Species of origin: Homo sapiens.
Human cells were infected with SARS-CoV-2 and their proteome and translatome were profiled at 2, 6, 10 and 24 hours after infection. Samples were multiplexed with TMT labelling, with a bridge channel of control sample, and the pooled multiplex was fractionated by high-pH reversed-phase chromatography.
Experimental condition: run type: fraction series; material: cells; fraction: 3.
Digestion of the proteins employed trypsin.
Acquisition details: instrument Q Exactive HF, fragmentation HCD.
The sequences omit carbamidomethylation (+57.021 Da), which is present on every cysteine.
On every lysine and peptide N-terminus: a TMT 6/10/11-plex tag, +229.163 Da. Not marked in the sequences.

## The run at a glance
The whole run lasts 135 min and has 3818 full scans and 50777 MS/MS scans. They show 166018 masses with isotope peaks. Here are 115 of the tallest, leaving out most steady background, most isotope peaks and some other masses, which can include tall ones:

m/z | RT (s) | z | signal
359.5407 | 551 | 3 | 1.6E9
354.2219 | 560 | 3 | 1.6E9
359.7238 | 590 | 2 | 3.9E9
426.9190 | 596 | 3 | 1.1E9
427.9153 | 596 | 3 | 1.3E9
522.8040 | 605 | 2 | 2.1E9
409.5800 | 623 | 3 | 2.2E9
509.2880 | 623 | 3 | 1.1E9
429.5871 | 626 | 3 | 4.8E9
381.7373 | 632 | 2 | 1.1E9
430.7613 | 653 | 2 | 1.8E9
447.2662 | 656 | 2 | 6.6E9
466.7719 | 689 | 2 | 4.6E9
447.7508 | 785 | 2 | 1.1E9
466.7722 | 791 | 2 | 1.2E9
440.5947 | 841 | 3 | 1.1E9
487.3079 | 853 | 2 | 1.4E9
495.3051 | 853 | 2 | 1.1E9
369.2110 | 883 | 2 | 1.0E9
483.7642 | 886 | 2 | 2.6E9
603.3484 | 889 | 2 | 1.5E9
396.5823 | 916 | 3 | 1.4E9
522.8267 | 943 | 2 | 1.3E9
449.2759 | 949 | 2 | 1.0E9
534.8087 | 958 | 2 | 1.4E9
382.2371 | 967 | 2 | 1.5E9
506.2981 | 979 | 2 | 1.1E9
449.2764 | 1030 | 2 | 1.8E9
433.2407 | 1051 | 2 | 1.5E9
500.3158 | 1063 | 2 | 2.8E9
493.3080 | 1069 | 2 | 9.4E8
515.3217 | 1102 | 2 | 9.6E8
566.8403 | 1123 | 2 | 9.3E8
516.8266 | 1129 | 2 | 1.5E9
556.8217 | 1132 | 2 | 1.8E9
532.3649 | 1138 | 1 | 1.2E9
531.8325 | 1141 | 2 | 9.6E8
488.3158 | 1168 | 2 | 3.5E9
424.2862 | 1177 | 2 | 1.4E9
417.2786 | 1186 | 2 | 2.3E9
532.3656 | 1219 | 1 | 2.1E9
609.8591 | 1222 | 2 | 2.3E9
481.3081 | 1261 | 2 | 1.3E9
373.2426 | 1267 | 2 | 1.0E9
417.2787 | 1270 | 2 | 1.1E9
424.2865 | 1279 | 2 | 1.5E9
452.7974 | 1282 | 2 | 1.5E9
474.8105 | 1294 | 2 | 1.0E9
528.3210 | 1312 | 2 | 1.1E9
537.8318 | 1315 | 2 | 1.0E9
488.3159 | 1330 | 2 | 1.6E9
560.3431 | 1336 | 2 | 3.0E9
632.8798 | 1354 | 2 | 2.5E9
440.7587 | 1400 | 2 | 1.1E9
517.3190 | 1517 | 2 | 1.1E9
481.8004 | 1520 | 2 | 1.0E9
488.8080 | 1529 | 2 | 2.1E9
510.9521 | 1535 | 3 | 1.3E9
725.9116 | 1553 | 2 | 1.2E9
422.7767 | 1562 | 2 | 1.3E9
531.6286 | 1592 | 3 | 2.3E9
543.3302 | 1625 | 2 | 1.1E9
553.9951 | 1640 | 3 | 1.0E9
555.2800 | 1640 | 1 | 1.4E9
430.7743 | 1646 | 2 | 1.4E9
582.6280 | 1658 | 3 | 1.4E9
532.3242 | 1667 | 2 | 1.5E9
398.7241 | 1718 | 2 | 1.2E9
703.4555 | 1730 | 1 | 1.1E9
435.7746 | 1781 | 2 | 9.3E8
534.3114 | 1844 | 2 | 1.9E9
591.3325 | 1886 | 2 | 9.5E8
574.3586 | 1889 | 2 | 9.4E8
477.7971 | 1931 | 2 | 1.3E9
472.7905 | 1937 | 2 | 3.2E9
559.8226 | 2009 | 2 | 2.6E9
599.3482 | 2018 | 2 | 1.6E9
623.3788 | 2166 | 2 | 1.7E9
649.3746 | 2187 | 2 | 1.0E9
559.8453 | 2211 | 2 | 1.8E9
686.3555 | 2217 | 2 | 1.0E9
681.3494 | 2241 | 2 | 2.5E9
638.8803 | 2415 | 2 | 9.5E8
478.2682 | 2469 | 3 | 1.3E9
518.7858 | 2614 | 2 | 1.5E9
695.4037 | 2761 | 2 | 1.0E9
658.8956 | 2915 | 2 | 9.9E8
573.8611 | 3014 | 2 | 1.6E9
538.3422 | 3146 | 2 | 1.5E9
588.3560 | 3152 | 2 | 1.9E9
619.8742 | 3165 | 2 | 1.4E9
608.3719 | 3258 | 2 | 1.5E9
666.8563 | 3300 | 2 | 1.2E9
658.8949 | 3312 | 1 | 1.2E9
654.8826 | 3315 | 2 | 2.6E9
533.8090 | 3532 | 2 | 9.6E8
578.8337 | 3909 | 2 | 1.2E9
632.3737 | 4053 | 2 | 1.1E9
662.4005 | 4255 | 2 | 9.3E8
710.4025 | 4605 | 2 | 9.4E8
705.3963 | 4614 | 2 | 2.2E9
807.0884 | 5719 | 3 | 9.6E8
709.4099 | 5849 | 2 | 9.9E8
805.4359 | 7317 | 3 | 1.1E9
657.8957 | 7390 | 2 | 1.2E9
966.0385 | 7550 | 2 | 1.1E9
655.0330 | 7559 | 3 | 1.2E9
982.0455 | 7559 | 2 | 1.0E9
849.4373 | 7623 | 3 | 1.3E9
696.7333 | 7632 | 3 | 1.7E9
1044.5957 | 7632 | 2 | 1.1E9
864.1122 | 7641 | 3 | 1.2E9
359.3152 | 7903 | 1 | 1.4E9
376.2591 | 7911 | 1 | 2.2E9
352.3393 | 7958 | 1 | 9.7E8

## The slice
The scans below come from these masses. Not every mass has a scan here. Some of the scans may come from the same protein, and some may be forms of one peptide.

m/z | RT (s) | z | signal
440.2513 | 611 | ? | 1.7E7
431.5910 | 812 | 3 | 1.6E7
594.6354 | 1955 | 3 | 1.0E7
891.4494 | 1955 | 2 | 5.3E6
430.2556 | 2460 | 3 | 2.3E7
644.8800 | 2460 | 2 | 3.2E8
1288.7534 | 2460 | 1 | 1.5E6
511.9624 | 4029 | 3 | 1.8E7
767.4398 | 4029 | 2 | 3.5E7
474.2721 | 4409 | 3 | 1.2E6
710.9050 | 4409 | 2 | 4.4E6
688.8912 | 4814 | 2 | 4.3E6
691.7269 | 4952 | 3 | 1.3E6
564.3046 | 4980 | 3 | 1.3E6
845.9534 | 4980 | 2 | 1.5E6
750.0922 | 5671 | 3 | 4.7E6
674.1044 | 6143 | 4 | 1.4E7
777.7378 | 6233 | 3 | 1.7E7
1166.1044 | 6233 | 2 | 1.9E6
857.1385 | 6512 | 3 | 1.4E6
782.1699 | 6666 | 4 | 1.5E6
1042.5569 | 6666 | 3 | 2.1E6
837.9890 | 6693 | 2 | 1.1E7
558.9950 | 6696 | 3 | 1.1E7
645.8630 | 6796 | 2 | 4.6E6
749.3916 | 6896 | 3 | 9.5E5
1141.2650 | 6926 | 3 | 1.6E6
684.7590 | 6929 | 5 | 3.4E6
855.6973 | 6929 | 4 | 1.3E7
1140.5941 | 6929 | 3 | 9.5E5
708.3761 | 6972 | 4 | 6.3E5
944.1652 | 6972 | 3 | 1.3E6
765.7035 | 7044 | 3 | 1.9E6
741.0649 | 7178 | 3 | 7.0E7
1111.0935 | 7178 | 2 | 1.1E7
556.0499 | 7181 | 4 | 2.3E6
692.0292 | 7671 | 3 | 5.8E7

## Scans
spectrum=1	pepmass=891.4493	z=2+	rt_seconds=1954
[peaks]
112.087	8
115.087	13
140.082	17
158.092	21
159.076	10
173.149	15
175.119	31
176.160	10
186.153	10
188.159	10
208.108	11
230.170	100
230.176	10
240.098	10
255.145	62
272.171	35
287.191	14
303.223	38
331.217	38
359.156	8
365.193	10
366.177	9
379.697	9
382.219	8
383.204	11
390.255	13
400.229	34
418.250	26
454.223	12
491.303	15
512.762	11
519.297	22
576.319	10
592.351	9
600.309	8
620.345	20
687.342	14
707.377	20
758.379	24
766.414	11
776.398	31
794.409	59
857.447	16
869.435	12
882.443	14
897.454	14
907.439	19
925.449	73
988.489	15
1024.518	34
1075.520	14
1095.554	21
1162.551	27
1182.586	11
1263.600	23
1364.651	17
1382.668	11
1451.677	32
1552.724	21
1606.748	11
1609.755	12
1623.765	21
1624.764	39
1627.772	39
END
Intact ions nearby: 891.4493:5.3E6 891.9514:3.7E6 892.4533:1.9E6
Peak identities:
- 112.087: imm(R-NH3)
- 158.092: y1-NH3
- 159.076: int(AS)
- 175.119: y1
- 230.170: intact tag
- 255.145: y2-NH3
- 272.171: y2
- 303.223: a1
- 331.217: b1
- 359.156: int(ASAE)
- 379.697: y7(2+)
- 382.219: y3-H2O
- 383.204: y3-NH3
- 390.255: a2
- 400.229: y3
- 418.250: b2
- 491.303: a3
- 519.297: b3
- 592.351: a4
- 600.309: y5
- 620.345: b4
- 687.342: y6
- 707.377: b5
- 758.379: y7
- 766.414: a6
- 776.398: b6-H2O
- 794.409: b6
- 857.447: y8
- 882.443: p-H2O(2+)
- 897.454: a7
- 907.439: b7-H2O
- 925.449: b7
- 988.489: y9
- 1024.518: b8
- 1075.520: y10
- 1095.554: b9
- 1162.551: y11
- 1182.586: b10
- 1263.600: y12
- 1364.651: y13
- 1382.668: b12
- 1451.677: y14
Candidates, best first:
1) TSTTSSMVASAEQPR	99%

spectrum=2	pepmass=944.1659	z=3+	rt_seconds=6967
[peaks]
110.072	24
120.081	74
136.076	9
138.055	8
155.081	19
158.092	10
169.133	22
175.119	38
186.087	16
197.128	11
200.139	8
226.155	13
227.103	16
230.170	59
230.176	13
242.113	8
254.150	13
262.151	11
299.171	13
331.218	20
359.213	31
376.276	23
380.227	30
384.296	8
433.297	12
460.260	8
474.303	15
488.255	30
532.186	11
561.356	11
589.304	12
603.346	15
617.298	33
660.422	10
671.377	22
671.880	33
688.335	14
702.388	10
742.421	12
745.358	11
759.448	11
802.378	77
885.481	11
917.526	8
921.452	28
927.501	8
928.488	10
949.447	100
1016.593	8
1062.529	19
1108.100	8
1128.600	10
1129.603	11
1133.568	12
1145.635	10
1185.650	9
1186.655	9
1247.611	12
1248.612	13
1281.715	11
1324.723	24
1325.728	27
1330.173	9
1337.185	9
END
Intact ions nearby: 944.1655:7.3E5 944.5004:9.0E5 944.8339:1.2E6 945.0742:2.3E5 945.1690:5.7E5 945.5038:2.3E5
Peak identities:
- 120.081: imm(F)
- 158.092: y1-NH3
- 169.133: int(PV-CO)
- 175.119: y1
- 186.087: int(AN)
- 197.128: int(PV)
- 227.103: int(EP)
- 230.170: intact tag
- 262.151: y2
- 299.171: int(IAN)
- 331.218: a1
- 359.213: b1
- 380.227: y6(2+)
- 460.260: a2
- 474.303: y4
- 488.255: b2
- 589.304: a3
- 603.346: y5
- 617.298: b3
- 671.377: y12(2+)
- 671.880: y12(2+) M+1
- 688.335: b4
- 742.421: y6-NH3
- 745.358: b5
- 759.448: y6
- 802.378: b6
- 921.452: a7
- 927.501: y8-H2O
- 928.488: y8-NH3
- 949.447: b7
- 1062.529: b8
- 1128.600: y10-NH3
- 1129.603: y10-NH3 M+1
- 1133.568: b9
- 1145.635: y10
- 1247.611: b10
- 1248.612: b10 M+1
- 1324.723: y12-NH3
- 1325.728: y12-NH3 M+1
Candidates, best first:
1) EEEAGGFIANLEPVSLADREVISR	99%

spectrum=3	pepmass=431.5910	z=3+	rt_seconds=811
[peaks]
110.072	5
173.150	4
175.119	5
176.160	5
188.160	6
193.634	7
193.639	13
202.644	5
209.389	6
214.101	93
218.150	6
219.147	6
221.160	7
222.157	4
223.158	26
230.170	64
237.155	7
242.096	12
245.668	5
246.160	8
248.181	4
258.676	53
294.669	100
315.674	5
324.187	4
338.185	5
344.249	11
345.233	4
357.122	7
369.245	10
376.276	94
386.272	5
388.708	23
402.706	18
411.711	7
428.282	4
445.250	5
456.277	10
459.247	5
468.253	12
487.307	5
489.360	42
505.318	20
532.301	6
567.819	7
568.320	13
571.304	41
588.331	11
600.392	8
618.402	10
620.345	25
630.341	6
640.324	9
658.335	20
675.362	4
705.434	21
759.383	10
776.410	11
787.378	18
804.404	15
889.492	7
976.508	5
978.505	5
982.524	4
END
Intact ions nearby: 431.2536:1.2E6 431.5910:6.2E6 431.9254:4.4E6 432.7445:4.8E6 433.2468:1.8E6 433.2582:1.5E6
Peak identities:
- 193.639: b1(2+)
- 230.170: intact tag
- 237.155: b2(2+)
- 294.669: b3(2+)
- 338.185: b4(2+)
- 376.276: y1
- 386.272: b1
- 402.706: b5(2+)
- 456.277: b2-NH3
- 459.247: b6(2+)
- 489.360: y2
- 571.304: b3-NH3
- 588.331: b3
- 600.392: y3-H2O
- 618.402: y3
- 658.335: b4-NH3
- 675.362: b4
- 705.434: y4
- 776.410: a5
- 787.378: b5-NH3
- 804.404: b5
Candidates, best first:
1) RSDSELK	99%

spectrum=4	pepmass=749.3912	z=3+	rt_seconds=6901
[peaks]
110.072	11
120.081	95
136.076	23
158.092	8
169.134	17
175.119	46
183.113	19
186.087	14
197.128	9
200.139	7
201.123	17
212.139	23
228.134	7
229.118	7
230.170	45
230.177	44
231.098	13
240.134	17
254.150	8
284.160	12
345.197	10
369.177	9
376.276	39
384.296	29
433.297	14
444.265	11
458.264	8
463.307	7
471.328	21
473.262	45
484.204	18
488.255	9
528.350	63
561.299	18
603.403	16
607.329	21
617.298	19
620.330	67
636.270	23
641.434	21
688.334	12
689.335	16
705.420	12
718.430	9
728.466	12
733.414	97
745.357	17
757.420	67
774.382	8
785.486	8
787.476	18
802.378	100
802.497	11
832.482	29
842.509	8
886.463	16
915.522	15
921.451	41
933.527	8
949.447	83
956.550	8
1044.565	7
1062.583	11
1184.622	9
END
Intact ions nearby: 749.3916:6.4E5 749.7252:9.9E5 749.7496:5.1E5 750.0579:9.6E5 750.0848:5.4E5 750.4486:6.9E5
Against scan 2, the neutral mass is about 584.32 Da lighter. Shared peaks include scan 2's b2, b3, b4, b5, b6, b7 and y1. Shifted by that mass: scan 2's y10 to 561.299 (y5 here).
Peak identities:
- 120.081: imm(F)
- 158.092: y1-NH3
- 175.119: y1
- 186.087: int(AGG)
- 230.170: intact tag
- 284.160: int(PVS)
- 488.255: b2
- 561.299: y5
- 617.298: b3
- 688.334: b4
- 745.357: b5
- 757.420: y7
- 774.382: a6
- 802.378: b6
- 886.463: y8
- 921.451: a7
- 949.447: b7
- 1184.622: y11
Candidates, best first:
1) EEEAGGFIANLEPVSLADR	99%

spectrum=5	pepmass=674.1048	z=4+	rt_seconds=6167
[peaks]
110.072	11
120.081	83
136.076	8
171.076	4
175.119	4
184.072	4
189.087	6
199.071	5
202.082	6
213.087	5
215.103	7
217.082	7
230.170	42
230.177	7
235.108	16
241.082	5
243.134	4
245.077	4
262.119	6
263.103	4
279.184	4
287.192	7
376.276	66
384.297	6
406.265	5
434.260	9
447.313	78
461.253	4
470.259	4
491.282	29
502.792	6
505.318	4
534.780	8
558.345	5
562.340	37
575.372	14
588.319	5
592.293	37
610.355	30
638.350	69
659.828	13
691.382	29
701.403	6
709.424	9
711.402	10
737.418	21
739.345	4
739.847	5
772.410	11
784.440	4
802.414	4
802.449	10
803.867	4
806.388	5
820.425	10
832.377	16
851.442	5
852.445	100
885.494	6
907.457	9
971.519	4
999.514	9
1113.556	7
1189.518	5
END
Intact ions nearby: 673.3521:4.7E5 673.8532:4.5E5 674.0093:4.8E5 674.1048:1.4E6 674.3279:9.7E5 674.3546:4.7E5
Peak identities: no assignments
Candidates, best first: no confident match
A peptide near this m/z would explain some peaks: GFGFVDFNSEEDAK (3+), giving y1 376.276, b2 434.260, y2 447.313, b3 491.282, y3 562.340, b4 638.350, y4 691.382, b5 737.418, y5 820.425, b6 852.445, y6 907.457, b7 999.514, b8 1113.556

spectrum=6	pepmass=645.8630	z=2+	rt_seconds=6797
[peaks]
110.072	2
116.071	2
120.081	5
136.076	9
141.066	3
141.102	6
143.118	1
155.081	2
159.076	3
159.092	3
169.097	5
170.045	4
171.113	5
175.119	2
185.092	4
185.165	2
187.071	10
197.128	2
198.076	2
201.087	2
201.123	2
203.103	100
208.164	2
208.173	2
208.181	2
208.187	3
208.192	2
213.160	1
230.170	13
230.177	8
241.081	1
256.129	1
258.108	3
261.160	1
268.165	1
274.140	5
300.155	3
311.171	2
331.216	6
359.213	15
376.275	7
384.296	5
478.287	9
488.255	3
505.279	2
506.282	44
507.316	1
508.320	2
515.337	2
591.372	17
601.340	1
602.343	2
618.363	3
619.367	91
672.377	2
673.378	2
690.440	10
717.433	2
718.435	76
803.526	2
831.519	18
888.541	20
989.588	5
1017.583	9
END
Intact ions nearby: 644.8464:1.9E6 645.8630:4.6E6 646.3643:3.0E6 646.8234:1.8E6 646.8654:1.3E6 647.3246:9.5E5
Peak identities:
- 120.081: imm(F)
- 141.102: int(AP-CO)
- 143.118: int(LG-CO)
- 159.076: int(GE-CO)
- 169.097: int(AP)
- 171.113: int(LG)
- 185.092: y2-H2O
- 185.165: int(LV-CO)
- 187.071: int(GE)
- 201.087: int(EA)
- 203.103: y2
- 213.160: int(LV)
- 230.170: intact tag
- 256.129: y3-H2O
- 258.108: int(GEA)
- 261.160: int(FL)
- 274.140: y3
- 300.155: int(LGE)
- 331.216: a1
- 359.213: b1
- 478.287: a2
- 506.282: b2
- 591.372: a3
- 619.367: b3
- 690.440: a4
- 718.435: b4
- 803.526: a5
- 831.519: b5
- 888.541: b6
- 989.588: a7
- 1017.583: b7
Candidates, best first:
1) EFLVLGEAPS	99%

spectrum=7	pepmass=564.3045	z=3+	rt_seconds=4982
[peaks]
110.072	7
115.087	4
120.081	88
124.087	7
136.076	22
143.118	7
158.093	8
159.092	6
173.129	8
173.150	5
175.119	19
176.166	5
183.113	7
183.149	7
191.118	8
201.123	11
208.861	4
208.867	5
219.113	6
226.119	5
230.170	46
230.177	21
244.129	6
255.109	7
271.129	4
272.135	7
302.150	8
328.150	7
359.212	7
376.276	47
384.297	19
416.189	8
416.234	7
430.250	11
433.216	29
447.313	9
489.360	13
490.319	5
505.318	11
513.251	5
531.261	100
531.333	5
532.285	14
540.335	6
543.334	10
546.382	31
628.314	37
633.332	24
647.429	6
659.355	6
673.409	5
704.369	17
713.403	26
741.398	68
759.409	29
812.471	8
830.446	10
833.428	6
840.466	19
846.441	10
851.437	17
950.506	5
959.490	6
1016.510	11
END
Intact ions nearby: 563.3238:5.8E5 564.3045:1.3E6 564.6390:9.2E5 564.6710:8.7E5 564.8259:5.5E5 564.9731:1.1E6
Peak identities:
- 120.081: imm(F)
- 158.093: y1-NH3
- 173.129: int(TV-CO)
- 175.119: y1
- 183.113: int(TV-H2O)
- 191.118: int(FA-CO)
- 201.123: int(TV)
- 219.113: int(FA)
- 226.119: int(VGS-H2O)
- 230.170: intact tag
- 244.129: int(VGS)
- 272.135: y2-NH3
- 359.212: b1
- 416.189: y4-NH3
- 416.234: b2
- 433.216: y4
- 513.251: b3-H2O
- 531.261: b3
- 532.285: y5
- 628.314: b4
- 633.332: y6
- 704.369: y7
- 713.403: a5
- 741.398: b5
- 812.471: a6
- 833.428: y8-H2O
- 840.466: b6
- 851.437: y8
- 950.506: y9
Candidates, best first:
1) EGDPLVFATVGSNR	99%

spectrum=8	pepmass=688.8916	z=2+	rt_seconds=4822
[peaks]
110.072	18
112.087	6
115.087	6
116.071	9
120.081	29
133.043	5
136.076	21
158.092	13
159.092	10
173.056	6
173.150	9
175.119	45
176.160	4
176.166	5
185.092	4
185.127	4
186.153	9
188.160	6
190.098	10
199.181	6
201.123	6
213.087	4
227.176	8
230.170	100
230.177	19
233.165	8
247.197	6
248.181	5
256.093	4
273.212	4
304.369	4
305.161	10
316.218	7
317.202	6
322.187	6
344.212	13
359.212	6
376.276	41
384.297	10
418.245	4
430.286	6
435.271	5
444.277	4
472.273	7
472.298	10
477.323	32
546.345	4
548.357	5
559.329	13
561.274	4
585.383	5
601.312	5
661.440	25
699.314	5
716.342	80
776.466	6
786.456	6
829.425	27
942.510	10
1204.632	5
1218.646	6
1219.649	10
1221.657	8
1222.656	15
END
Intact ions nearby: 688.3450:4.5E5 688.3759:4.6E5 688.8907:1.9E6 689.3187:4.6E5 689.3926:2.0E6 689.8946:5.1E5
Peak identities:
- 112.087: imm(R-NH3)
- 120.081: imm(F)
- 158.092: y1-NH3
- 175.119: y1
- 230.170: intact tag
- 305.161: y2-NH3
- 316.218: a1
- 322.187: y2
- 344.212: b1
- 418.245: y3-NH3
- 435.271: y3
- 444.277: a2
- 472.273: b2
- 548.357: y4
- 601.312: b3
- 661.440: y5
- 699.314: b4-NH3
- 716.342: b4
- 776.466: y6
- 829.425: b5
- 942.510: b6
Candidates, best first:
1) NQEDIILFR	99%

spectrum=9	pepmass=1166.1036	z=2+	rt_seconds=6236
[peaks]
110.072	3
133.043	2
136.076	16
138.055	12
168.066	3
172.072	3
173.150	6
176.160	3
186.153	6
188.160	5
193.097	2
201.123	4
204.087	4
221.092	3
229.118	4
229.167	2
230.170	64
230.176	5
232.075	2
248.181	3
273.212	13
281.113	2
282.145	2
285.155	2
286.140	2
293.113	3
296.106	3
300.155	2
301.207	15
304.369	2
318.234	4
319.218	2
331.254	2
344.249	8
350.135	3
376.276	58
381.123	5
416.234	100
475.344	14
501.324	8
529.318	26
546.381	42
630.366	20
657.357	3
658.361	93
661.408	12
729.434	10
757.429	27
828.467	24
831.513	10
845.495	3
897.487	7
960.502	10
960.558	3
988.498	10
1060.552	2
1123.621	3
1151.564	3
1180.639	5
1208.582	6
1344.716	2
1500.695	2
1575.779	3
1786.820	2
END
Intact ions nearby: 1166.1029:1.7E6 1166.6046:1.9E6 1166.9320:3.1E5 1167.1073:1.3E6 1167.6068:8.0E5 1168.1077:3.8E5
Peak identities:
- 133.043: imm(C(cam))
- 136.076: imm(Y)
- 193.097: int(YG-CO)
- 201.123: int(DI-CO)
- 221.092: int(YG)
- 229.118: int(DI)
- 230.170: intact tag
- 232.075: int(AC)
- 273.212: a1
- 282.145: int(EVA-H2O)
- 286.140: int(GID)
- 293.113: int(YE)
- 300.155: int(EVA)
- 301.207: b1
- 350.135: int(GYE)
- 376.276: y1
- 381.123: int(CYG)
- 416.234: b2
- 475.344: y2
- 501.324: a3
- 529.318: b3
- 546.381: y3
- 630.366: a4
- 658.361: b4
- 661.408: y4
- 729.434: a5
- 757.429: b5
- 828.467: b6
- 831.513: y6
- 960.502: a7
- 960.558: y7
- 988.498: b7
- 1123.621: y8
- 1151.564: b8
- 1180.639: y9
- 1208.582: b9
- 1500.695: b11
Candidates, best first:
1) ADIEVACYGYEGIDAVK	99%

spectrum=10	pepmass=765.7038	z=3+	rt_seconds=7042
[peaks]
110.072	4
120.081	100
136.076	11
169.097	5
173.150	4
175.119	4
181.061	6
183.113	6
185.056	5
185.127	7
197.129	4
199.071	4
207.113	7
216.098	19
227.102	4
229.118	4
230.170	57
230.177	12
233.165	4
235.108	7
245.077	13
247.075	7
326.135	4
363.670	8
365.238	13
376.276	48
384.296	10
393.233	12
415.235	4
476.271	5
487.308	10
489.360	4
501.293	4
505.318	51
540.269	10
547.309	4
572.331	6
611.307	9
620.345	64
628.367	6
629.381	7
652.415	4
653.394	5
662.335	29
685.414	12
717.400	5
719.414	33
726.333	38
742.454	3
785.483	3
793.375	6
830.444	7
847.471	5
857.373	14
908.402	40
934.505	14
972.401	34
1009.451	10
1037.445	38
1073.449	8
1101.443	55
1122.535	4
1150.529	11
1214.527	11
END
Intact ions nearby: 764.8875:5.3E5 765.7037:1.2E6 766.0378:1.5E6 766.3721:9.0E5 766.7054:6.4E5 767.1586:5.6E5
Peak identities:
- 120.081: imm(F)
- 136.076: imm(Y)
- 207.113: int(FS-CO)
- 216.098: int(SQ)
- 230.170: intact tag
- 235.108: int(FS)
- 245.077: int(DE)
- 247.075: int(DM)
- 365.238: a1
- 376.276: y1
- 393.233: b1
- 415.235: y5-H2O(2+)
- 476.271: b2-CH4SO
- 487.308: y2-H2O
- 505.318: y2
- 540.269: b2
- 547.309: b3-CH4SO
- 611.307: b3
- 620.345: y3
- 662.335: b4-CH4SO
- 719.414: y4
- 726.333: b4
- 793.375: b5-CH4SO
- 830.444: y5-NH3
- 847.471: y5
- 857.373: b5
- 908.402: b6-CH4SO
- 934.505: y6
- 972.401: b6
- 1037.445: b7-CH4SO
- 1073.449: a7
- 1101.443: b7
- 1150.529: b8-CH4SO
- 1214.527: b8
Candidates, best first:
1) YM(ox)ADMDELFSQVDEK	99%

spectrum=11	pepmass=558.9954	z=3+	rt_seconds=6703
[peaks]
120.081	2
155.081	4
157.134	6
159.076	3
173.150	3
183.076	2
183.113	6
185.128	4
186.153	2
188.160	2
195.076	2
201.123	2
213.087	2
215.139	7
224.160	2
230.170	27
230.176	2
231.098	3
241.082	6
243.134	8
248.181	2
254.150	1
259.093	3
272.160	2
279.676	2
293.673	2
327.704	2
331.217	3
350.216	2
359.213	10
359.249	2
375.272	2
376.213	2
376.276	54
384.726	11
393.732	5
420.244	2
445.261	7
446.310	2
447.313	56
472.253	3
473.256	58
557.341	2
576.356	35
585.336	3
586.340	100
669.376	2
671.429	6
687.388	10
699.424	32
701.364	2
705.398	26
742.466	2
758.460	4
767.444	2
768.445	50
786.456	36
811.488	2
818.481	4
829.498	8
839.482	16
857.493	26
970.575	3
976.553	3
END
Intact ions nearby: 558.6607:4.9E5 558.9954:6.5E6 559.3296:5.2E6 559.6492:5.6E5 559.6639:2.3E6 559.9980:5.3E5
Peak identities:
- 157.134: int(AL-CO)
- 159.076: int(SA)
- 183.113: int(IS-H2O)
- 185.128: int(AL)
- 201.123: int(IS)
- 215.139: int(LE-CO)
- 224.160: y2(2+)
- 230.170: intact tag
- 231.098: int(EE-CO)
- 241.082: int(EE-H2O)
- 243.134: int(LE)
- 254.150: int(ISA-H2O)
- 259.093: int(EE)
- 272.160: int(ISA)
- 279.676: y3-H2O(2+)
- 331.217: a1
- 359.213: b1
- 359.249: y1-NH3
- 376.276: y1
- 445.261: y6(2+)
- 447.313: y2
- 473.256: b2
- 576.356: y3
- 586.340: b3
- 671.429: a4
- 687.388: y4-H2O
- 699.424: b4
- 705.398: y4
- 758.460: a5
- 768.445: b5-H2O
- 786.456: b5
- 818.481: y5
- 829.498: a6
- 839.482: b6-H2O
- 857.493: b6
- 970.575: b7
- 976.553: y7
Candidates, best first:
1) ENLISALEEAK	99%

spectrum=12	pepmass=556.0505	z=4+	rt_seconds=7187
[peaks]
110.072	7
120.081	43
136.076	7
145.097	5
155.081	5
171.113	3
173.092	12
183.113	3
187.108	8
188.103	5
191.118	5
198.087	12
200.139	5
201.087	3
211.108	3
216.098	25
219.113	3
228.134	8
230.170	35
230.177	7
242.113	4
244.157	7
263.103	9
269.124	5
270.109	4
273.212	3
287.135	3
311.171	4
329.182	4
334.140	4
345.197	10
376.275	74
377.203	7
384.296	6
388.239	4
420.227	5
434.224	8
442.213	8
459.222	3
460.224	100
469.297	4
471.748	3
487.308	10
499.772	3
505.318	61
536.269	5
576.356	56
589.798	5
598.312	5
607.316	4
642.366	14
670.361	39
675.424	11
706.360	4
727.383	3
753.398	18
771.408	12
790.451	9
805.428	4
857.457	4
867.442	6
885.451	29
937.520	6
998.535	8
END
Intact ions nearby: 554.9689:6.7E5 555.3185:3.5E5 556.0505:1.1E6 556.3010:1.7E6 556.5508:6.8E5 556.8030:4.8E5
Peak identities:
- 120.081: imm(F)
- 145.097: int(TA-CO)
- 155.081: int(TA-H2O)
- 171.113: int(VA)
- 173.092: int(TA)
- 188.103: int(TN-CO)
- 191.118: int(AF-CO)
- 198.087: int(TN-H2O)
- 200.139: int(NL-CO)
- 201.087: int(AE)
- 216.098: int(TN)
- 219.113: int(AF)
- 228.134: int(NL)
- 230.170: intact tag
- 244.157: y2-H2O(2+)
- 263.103: int(FD)
- 269.124: int(NTA-H2O)
- 287.135: int(NTA)
- 311.171: int(LTN-H2O)
- 329.182: int(LTN)
- 334.140: int(AFD)
- 345.197: b1
- 376.275: y1
- 442.213: b2-H2O
- 460.224: b2
- 487.308: y2-H2O
- 505.318: y2
- 576.356: y3
- 642.366: a4
- 670.361: b4
- 675.424: y4
- 753.398: b5-H2O
- 771.408: b5
- 790.451: y5
- 857.457: a6
- 867.442: b6-H2O
- 885.451: b6
- 937.520: y6
- 998.535: b7
Candidates, best first:
1) DDPLTNLNTAFDVAEK	99%

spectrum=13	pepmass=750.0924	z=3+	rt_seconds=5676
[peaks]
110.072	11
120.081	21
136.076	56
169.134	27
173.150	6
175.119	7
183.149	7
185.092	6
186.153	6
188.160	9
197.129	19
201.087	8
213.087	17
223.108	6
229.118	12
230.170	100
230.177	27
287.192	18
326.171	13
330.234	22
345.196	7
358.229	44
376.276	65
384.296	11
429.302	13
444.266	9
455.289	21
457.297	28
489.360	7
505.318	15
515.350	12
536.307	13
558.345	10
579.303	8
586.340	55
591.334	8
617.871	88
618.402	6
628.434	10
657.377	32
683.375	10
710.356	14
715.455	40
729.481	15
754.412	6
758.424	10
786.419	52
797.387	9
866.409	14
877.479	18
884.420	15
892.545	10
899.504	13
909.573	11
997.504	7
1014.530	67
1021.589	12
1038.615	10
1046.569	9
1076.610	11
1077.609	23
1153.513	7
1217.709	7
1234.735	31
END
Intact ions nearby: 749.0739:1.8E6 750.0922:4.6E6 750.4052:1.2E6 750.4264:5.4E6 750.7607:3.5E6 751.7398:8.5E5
Peak identities:
- 136.076: imm(Y)
- 169.134: int(PV-CO)
- 185.092: int(DP-CO)
- 197.129: int(PV)
- 201.087: int(EA)
- 213.087: int(DP)
- 229.118: int(VE)
- 230.170: intact tag
- 287.192: b1
- 326.171: int(LDP)
- 330.234: a2
- 358.229: b2
- 376.276: y1
- 429.302: a3
- 455.289: y5(2+)
- 457.297: b3
- 515.350: y2-NH3
- 558.345: a4
- 586.340: b4
- 617.871: y8(2+)
- 628.434: y3-NH3
- 657.377: b5
- 729.481: y4-NH3
- 758.424: a6
- 786.419: b6
- 892.545: y5-NH3
- 899.504: b7
- 909.573: y5
- 1014.530: b8
- 1021.589: y6-NH3
- 1038.615: y6
- 1217.709: y8-NH3
- 1234.735: y8
Candidates, best first:
1) GAVEAELDPVEYTLRK	99%

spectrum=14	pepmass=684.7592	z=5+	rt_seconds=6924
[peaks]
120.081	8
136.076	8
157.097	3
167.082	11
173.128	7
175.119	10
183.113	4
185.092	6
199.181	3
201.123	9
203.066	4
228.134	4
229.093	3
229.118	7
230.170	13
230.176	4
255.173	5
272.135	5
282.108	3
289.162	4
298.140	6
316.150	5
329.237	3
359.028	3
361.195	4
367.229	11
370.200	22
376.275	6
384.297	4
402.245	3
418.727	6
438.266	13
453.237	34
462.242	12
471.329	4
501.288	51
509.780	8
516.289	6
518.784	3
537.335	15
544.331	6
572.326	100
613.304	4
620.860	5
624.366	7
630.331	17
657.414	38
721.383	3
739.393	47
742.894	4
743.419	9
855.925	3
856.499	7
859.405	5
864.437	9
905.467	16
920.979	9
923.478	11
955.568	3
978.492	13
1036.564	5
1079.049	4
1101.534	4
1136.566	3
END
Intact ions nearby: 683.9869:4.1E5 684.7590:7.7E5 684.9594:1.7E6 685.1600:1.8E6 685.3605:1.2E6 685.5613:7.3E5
Peak identities:
- 157.097: int(PS-CO)
- 167.082: int(PS-H2O)
- 173.128: int(SI-CO)
- 175.119: y1
- 183.113: int(SI-H2O)
- 185.092: int(PS)
- 201.123: int(SI)
- 203.066: int(SD)
- 228.134: int(LN)
- 229.093: int(NN)
- 229.118: int(LD)
- 230.170: intact tag
- 272.135: y2-NH3
- 289.162: y2
- 298.140: int(LDS-H2O)
- 316.150: int(LDS)
- 361.195: b5-H2O(2+)
- 367.229: b1
- 370.200: b5(2+)
- 402.245: y3
- 418.727: b6(2+)
- 438.266: b2
- 453.237: b7-H2O(2+)
- 462.242: b7(2+)
- 509.780: b8-H2O(2+)
- 516.289: y4
- 518.784: b8(2+)
- 537.335: b3
- 613.304: y5-NH3
- 620.860: y10(2+)
- 624.366: b4
- 630.331: y5
- 721.383: b5-H2O
- 739.393: b5
- 742.894: y12(2+)
- 743.419: y6
- 855.925: y14-NH3(2+)
- 856.499: y7
- 864.437: y14(2+)
- 905.467: b7-H2O
- 920.979: y15(2+)
- 923.478: b7
- 955.568: y8
- 978.492: y16(2+)
- 1036.564: b8
Candidates, best first:
1) HAVSDPSILDSLDLNEDEREVLINNINR	99%

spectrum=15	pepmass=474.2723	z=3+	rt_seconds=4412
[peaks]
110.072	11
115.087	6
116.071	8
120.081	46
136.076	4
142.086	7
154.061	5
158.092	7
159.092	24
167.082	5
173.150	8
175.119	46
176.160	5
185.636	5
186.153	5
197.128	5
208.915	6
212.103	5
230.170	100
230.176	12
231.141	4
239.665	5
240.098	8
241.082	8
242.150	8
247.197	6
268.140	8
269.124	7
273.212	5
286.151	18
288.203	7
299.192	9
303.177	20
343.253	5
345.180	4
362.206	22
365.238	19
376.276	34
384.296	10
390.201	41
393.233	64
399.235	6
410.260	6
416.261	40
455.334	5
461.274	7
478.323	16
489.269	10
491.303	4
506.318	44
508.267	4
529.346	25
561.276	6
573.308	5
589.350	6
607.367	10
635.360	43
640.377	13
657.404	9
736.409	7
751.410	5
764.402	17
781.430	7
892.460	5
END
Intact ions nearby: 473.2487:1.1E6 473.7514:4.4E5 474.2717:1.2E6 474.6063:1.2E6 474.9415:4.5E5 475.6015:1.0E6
Peak identities:
- 136.076: imm(Y)
- 158.092: y1-NH3
- 175.119: y1
- 230.170: intact tag
- 242.150: int(QL)
- 286.151: y2-NH3
- 303.177: y2
- 365.238: a1
- 393.233: b1
- 399.235: y3-NH3
- 416.261: y3
- 478.323: a2
- 506.318: b2
- 529.346: y4
- 607.367: a3
- 635.360: b3
- 640.377: y5-NH3
- 657.404: y5
- 736.409: a4
- 764.402: b4
- 892.460: b5
Candidates, best first:
1) YIEEQLLQR	99%

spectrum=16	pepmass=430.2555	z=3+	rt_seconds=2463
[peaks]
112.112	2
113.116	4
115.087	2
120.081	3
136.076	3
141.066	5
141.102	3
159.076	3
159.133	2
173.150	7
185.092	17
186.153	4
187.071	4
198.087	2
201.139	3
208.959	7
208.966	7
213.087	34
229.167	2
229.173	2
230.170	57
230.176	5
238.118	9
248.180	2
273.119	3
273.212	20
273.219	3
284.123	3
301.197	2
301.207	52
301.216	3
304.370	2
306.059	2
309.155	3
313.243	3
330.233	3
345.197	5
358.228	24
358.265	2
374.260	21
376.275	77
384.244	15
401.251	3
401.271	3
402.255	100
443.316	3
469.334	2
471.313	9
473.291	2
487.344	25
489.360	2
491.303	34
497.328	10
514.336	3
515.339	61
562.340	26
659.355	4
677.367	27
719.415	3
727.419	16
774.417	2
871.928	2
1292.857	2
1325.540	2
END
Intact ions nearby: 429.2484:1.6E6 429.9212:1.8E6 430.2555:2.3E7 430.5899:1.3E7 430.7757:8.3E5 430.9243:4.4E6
Peak identities:
- 159.076: int(DA-CO)
- 185.092: int(PD-CO)
- 187.071: int(DA)
- 213.087: int(PD)
- 230.170: intact tag
- 273.212: a1
- 284.123: int(PDA)
- 301.207: b1
- 358.265: y1-H2O
- 374.260: a2
- 376.275: y1
- 384.244: b2-H2O
- 402.255: b2
- 473.291: y2-H2O
- 487.344: a3
- 491.303: y2
- 497.328: b3-H2O
- 515.339: b3
- 562.340: y3
- 659.355: y4-H2O
- 677.367: y4
- 727.419: b5
- 774.417: y5
Candidates, best first:
1) ATLPDADK	99%

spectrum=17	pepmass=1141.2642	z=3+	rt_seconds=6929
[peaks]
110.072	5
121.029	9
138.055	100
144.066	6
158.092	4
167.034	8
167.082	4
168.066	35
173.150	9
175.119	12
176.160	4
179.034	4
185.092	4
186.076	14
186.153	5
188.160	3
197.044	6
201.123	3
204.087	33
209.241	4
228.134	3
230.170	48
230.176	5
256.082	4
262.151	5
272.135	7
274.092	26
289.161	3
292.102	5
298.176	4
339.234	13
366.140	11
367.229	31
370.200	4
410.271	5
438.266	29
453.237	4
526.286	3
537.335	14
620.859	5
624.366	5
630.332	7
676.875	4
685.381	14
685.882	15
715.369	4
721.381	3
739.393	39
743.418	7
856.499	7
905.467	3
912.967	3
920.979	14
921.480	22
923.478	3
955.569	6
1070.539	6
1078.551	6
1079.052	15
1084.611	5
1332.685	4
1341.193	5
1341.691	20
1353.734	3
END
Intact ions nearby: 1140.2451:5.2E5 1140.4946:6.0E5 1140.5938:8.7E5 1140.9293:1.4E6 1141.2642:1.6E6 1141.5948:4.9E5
Peak identities:
- 110.072: imm(H)
- 158.092: y1-NH3
- 175.119: y1
- 230.170: intact tag
- 272.135: y2-NH3
- 289.161: y2
- 298.176: int(PSI)
- 339.234: a1
- 367.229: b1
- 370.200: b5(2+)
- 410.271: a2
- 438.266: b2
- 453.237: b7-H2O(2+)
- 526.286: int(PSILD)
- 537.335: b3
- 620.859: y10(2+)
- 624.366: b4
- 630.332: y5
- 685.381: y11(2+)
- 685.882: y11(2+) M+1
- 721.381: b5-H2O
- 739.393: b5
- 743.418: y6
- 856.499: y7
- 905.467: b7-H2O
- 920.979: y15(2+)
- 921.480: y15(2+) M+1
- 923.478: b7
- 955.569: y8
- 1078.551: y18(2+)
- 1079.052: y18(2+) M+1
- 1084.611: y9
- 1332.685: y23-NH3(2+)
- 1341.193: y23(2+)
- 1341.691: y23(2+) M+1
Candidates, best first:
1) HAVSDPSILDSLDLNEDEREVLINNINR selected as M+2	99%

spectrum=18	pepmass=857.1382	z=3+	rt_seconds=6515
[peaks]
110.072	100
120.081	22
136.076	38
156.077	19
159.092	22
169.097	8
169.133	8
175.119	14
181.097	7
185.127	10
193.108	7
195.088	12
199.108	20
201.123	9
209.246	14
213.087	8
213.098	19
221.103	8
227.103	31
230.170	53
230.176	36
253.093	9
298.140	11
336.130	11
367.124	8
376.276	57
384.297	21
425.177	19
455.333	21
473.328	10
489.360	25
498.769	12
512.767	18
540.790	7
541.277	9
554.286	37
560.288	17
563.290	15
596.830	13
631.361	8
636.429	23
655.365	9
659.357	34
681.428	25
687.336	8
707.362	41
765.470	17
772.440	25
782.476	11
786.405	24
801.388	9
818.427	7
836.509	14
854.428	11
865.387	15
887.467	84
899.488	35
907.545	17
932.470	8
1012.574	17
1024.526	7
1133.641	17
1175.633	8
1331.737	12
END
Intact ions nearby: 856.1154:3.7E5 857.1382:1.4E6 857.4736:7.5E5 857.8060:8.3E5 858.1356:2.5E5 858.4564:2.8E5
Peak identities:
- 110.072: imm(H)
- 120.081: imm(F)
- 181.097: int(PT-H2O)
- 199.108: int(PT)
- 201.123: int(TV)
- 227.103: int(PE)
- 230.170: intact tag
- 253.093: int(DH)
- 298.140: int(PEA)
- 376.276: y1
- 489.360: y2
- 512.767: b7(2+)
- 554.286: b8-H2O(2+)
- 560.288: b3
- 563.290: b8(2+)
- 631.361: a4
- 636.429: y3
- 659.357: b4
- 765.470: y4
- 772.440: b5
- 836.509: y5
- 887.467: b6
- 899.488: y14(2+)
- 907.545: y6
- 1024.526: b7
- 1133.641: y8
- 1331.737: y10
Candidates, best first:
1) DNTVIDHTLPTPEAAEFLK	99%

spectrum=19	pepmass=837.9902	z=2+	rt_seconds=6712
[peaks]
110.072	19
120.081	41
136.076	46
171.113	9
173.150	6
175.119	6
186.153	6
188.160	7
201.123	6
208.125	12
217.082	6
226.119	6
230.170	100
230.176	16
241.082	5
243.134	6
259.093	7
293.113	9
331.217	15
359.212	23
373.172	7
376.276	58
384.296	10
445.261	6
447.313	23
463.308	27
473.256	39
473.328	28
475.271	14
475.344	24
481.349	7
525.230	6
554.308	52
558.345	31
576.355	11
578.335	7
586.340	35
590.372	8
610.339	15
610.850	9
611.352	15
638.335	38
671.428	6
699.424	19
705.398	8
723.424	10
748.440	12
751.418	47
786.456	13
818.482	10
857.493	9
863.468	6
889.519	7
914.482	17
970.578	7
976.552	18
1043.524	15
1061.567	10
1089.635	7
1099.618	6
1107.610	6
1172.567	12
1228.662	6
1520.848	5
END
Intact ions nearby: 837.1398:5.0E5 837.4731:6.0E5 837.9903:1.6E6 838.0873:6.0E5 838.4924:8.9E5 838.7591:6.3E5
The same neutral mass as scan 11, at another charge and at about the same time. Recurring here: that scan's b7, y1, y2, y3, y4, y5, y6(2+) and y7.
Peak identities:
- 230.170: intact tag
- 331.217: a1
- 359.212: b1
- 376.276: y1
- 445.261: y6(2+)
- 447.313: y2
- 473.256: b2
- 558.345: a3
- 576.355: y3
- 586.340: b3
- 671.428: a4
- 699.424: b4
- 705.398: y4
- 786.456: b5
- 818.482: y5
- 857.493: b6
- 889.519: y6
- 970.578: b7
- 976.552: y7
- 1089.635: y8
- 1099.618: b8
- 1228.662: b9
Candidates, best first:
1) ENLISALEEAK	99%

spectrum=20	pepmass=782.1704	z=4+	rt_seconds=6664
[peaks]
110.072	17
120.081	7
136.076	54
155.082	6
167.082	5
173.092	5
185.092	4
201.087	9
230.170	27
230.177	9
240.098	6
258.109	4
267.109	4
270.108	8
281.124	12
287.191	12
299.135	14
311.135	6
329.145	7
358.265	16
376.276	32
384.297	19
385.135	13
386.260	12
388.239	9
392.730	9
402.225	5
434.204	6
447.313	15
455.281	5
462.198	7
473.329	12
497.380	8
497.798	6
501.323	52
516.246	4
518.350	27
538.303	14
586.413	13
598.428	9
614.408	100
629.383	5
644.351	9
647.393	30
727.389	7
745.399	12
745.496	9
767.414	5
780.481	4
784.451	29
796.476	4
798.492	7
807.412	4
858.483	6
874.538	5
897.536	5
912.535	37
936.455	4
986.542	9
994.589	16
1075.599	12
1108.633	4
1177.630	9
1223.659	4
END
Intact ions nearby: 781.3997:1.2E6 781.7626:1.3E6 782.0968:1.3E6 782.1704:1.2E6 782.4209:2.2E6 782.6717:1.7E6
Peak identities:
- 110.072: imm(H)
- 136.076: imm(Y)
- 167.082: int(PS-H2O)
- 173.092: int(AE-CO)
- 185.092: int(PS)
- 201.087: int(AE)
- 230.170: intact tag
- 240.098: int(EQ-H2O)
- 258.109: int(EQ)
- 267.109: int(HE)
- 281.124: int(PSN-H2O)
- 299.135: int(PSN)
- 311.135: int(AEQ-H2O)
- 329.145: int(AEQ)
- 358.265: y1-H2O
- 376.276: y1
- 388.239: b2
- 392.730: y5(2+)
- 447.313: y2
- 462.198: int(PSNY)
- 473.329: a3
- 497.798: y7(2+)
- 501.323: b3
- 518.350: y3
- 586.413: a4
- 614.408: b4
- 629.383: y4-H2O
- 647.393: y4
- 780.481: b6-H2O
- 784.451: y5
- 798.492: b6
- 897.536: y6
- 912.535: b7
- 994.589: y7
- 1075.599: b8
- 1108.633: y8
- 1223.659: y9
Candidates, best first:
1) TGLIPSNYVAEQAESIDNPLHEAAK	99%

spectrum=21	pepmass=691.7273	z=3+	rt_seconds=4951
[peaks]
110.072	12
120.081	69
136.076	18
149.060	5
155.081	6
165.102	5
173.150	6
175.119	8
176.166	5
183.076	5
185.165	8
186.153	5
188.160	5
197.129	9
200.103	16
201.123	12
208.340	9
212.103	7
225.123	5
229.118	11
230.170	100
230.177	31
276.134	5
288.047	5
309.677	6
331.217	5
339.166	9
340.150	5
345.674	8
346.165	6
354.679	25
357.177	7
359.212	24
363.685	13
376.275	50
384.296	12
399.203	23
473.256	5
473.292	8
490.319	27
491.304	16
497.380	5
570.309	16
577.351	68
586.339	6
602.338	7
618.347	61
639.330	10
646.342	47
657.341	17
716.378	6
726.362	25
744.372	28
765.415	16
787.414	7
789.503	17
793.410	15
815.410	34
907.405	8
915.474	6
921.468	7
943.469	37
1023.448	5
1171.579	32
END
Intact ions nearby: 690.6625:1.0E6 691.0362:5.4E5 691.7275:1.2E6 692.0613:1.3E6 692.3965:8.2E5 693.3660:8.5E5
Peak identities:
- 230.170: intact tag
- 331.217: a1
- 357.177: int(QID)
- 359.212: b1
- 376.275: y1
- 473.292: y2-NH3
- 490.319: y2
- 570.309: b3
- 577.351: y3
- 639.330: b4-H2O
- 657.341: b4
- 716.378: a5
- 726.362: b5-H2O
- 744.372: b5
- 787.414: a6
- 789.503: y5
- 815.410: b6
- 915.474: a7
- 943.469: b7
- 1171.579: b9
Candidates, best first:
1) EPNSSAQIDIVISNK	99%

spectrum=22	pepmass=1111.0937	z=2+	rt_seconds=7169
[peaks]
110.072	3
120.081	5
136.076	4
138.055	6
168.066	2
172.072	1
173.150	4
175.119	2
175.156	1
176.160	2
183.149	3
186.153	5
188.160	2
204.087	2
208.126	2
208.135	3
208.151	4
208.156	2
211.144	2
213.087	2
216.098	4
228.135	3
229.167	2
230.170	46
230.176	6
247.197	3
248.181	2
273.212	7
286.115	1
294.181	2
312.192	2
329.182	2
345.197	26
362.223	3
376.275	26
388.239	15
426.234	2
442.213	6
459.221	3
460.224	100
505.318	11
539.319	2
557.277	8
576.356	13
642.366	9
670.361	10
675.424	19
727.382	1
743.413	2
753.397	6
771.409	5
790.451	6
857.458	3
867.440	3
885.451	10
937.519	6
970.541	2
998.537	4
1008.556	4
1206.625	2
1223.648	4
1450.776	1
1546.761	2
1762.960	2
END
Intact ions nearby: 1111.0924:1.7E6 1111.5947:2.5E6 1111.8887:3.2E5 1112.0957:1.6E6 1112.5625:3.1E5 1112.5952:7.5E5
Same neutral mass as scan 12, in a different charge state and at about the same time. Shared peaks include scan 12's b6, b7, y1, y2, y3, y4, y5 and y6.
Peak identities:
- 120.081: imm(F)
- 183.149: int(PL-CO)
- 211.144: int(PL)
- 213.087: int(DP)
- 216.098: int(TN)
- 228.135: int(NL)
- 230.170: intact tag
- 294.181: int(PLT-H2O)
- 312.192: int(PLT)
- 329.182: int(LTN)
- 345.197: b1
- 376.275: y1
- 426.234: int(PLTN)
- 442.213: b2-H2O
- 460.224: b2
- 505.318: y2
- 539.319: int(PLTNL)
- 557.277: b3
- 576.356: y3
- 642.366: a4
- 670.361: b4
- 675.424: y4
- 743.413: a5
- 753.397: b5-H2O
- 771.409: b5
- 790.451: y5
- 857.458: a6
- 867.440: b6-H2O
- 885.451: b6
- 937.519: y6
- 970.541: a7
- 998.537: b7
- 1008.556: y7
- 1206.625: y9-NH3
- 1223.648: y9
- 1450.776: y11
- 1546.761: b12
Candidates, best first:
1) DDPLTNLNTAFDVAEK	99%

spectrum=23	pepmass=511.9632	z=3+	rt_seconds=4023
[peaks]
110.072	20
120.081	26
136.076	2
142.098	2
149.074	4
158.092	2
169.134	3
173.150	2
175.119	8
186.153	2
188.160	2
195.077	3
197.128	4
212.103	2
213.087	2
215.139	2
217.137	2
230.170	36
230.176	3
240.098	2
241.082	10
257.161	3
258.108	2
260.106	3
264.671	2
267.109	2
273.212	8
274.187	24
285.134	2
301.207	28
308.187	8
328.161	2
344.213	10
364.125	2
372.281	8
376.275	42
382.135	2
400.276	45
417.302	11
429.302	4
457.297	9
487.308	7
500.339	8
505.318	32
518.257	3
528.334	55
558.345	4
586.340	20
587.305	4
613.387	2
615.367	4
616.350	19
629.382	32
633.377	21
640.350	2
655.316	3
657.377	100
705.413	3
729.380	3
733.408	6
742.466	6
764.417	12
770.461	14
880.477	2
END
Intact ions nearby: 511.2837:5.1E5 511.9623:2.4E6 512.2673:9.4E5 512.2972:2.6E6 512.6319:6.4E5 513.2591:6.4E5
Peak identities:
- 230.170: intact tag
- 240.098: int(QE-H2O)
- 258.108: int(QE)
- 260.106: int(MQ)
- 273.212: a1
- 301.207: b1
- 308.187: y3-H2O(2+)
- 372.281: a2
- 376.275: y1
- 400.276: b2
- 487.308: y2-H2O
- 500.339: a3
- 505.318: y2
- 528.334: b3
- 615.367: y3-H2O
- 616.350: y3-NH3
- 629.382: a4
- 633.377: y3
- 640.350: b4-NH3
- 657.377: b4
- 742.466: a5
- 764.417: y4
- 770.461: b5
Candidates, best first:
1) AVQEIMQEK	99%

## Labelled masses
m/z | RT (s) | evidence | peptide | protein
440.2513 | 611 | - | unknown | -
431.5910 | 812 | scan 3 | RSDSELK | UPF3B
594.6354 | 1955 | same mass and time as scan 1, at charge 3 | TSTTSSMVASAEQPR | PPP1R2B (or a close relative)
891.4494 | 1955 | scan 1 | TSTTSSMVASAEQPR | PPP1R2B (or a close relative)
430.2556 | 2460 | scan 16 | ATLPDADK | ACTN1
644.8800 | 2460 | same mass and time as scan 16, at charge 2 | ATLPDADK | ACTN1
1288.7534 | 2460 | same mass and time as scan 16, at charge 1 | ATLPDADK | ACTN1
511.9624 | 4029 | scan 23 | AVQEIMQEK | GART
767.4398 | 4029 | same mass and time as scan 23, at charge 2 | AVQEIMQEK | GART
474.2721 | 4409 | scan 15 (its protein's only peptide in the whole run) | YIEEQLLQR | ARL2BP (rests on one peptide)
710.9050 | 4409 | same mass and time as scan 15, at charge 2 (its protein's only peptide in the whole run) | YIEEQLLQR | ARL2BP (rests on one peptide)
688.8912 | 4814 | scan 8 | NQEDIILFR | UPF3B
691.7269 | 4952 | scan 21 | EPNSSAQIDIVISNK | GART
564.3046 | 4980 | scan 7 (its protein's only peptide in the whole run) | EGDPLVFATVGSNR | EED (rests on one peptide)
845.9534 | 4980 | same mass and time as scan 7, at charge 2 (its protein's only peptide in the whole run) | EGDPLVFATVGSNR | EED (rests on one peptide)
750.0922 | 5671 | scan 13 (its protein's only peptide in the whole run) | GAVEAELDPVEYTLRK | POP7 (rests on one peptide)
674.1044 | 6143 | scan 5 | unknown | -
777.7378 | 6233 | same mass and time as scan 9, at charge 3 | ADIEVACYGYEGIDAVK | EIF2S1
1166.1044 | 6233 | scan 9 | ADIEVACYGYEGIDAVK | EIF2S1
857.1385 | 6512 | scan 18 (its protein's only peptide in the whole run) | DNTVIDHTLPTPEAAEFLK | KDM4A (rests on one peptide)
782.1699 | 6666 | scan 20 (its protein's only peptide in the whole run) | TGLIPSNYVAEQAESIDNPLHEAAK | OSTF1 (rests on one peptide)
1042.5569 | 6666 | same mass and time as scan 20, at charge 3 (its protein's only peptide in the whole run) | TGLIPSNYVAEQAESIDNPLHEAAK | OSTF1 (rests on one peptide)
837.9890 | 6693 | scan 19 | ENLISALEEAK | GART
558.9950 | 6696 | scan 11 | ENLISALEEAK | GART
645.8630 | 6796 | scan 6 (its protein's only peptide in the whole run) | EFLVLGEAPS | NCKIPSD (rests on one peptide)
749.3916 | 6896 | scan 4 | EEEAGGFIANLEPVSLADR | EXOSC2
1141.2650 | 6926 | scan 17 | HAVSDPSILDSLDLNEDEREVLINNINR selected as M+2 | EIF2S1
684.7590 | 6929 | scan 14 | HAVSDPSILDSLDLNEDEREVLINNINR | EIF2S1
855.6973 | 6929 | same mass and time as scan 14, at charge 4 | HAVSDPSILDSLDLNEDEREVLINNINR | EIF2S1
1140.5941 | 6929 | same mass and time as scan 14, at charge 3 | HAVSDPSILDSLDLNEDEREVLINNINR | EIF2S1
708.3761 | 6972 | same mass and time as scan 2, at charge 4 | EEEAGGFIANLEPVSLADREVISR | EXOSC2
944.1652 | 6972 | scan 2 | EEEAGGFIANLEPVSLADREVISR | EXOSC2
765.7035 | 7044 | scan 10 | YM(ox)ADMDELFSQVDEK | STUB1
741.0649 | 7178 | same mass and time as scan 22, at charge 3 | DDPLTNLNTAFDVAEK | ACTN1
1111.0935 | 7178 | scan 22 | DDPLTNLNTAFDVAEK | ACTN1
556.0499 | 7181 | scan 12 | DDPLTNLNTAFDVAEK | ACTN1
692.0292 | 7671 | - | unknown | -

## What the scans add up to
- Scans 2 and 4: 2 peptides of Exosome complex component RRP4 (EXOSC2, Q13868). These scans cover residues 213-236 of its 293 residues.
- Scans 3 and 8: 2 peptides of Regulator of nonsense transcripts 3B (UPF3B, Q9BZI7). These scans cover residues 103-111 and 324-330 of its 483 residues.
- Scans 9, 14 and 17: 2 peptides of Eukaryotic translation initiation factor 2 subunit 1 (EIF2S1, P05198). These scans cover residues 155-182 and 193-209 of its 315 residues.
- Scans 11, 19, 21 and 23: 3 peptides of Trifunctional purine biosynthetic protein adenosine-3 (GART, P22102). These scans cover residues 170-178, 394-404 and 830-844 of its 1010 residues.
- Scans 12, 16 and 22: 2 peptides of Alpha-actinin-1 (ACTN1, P12814). These scans cover residues 199-214 and 556-563 of its 892 residues.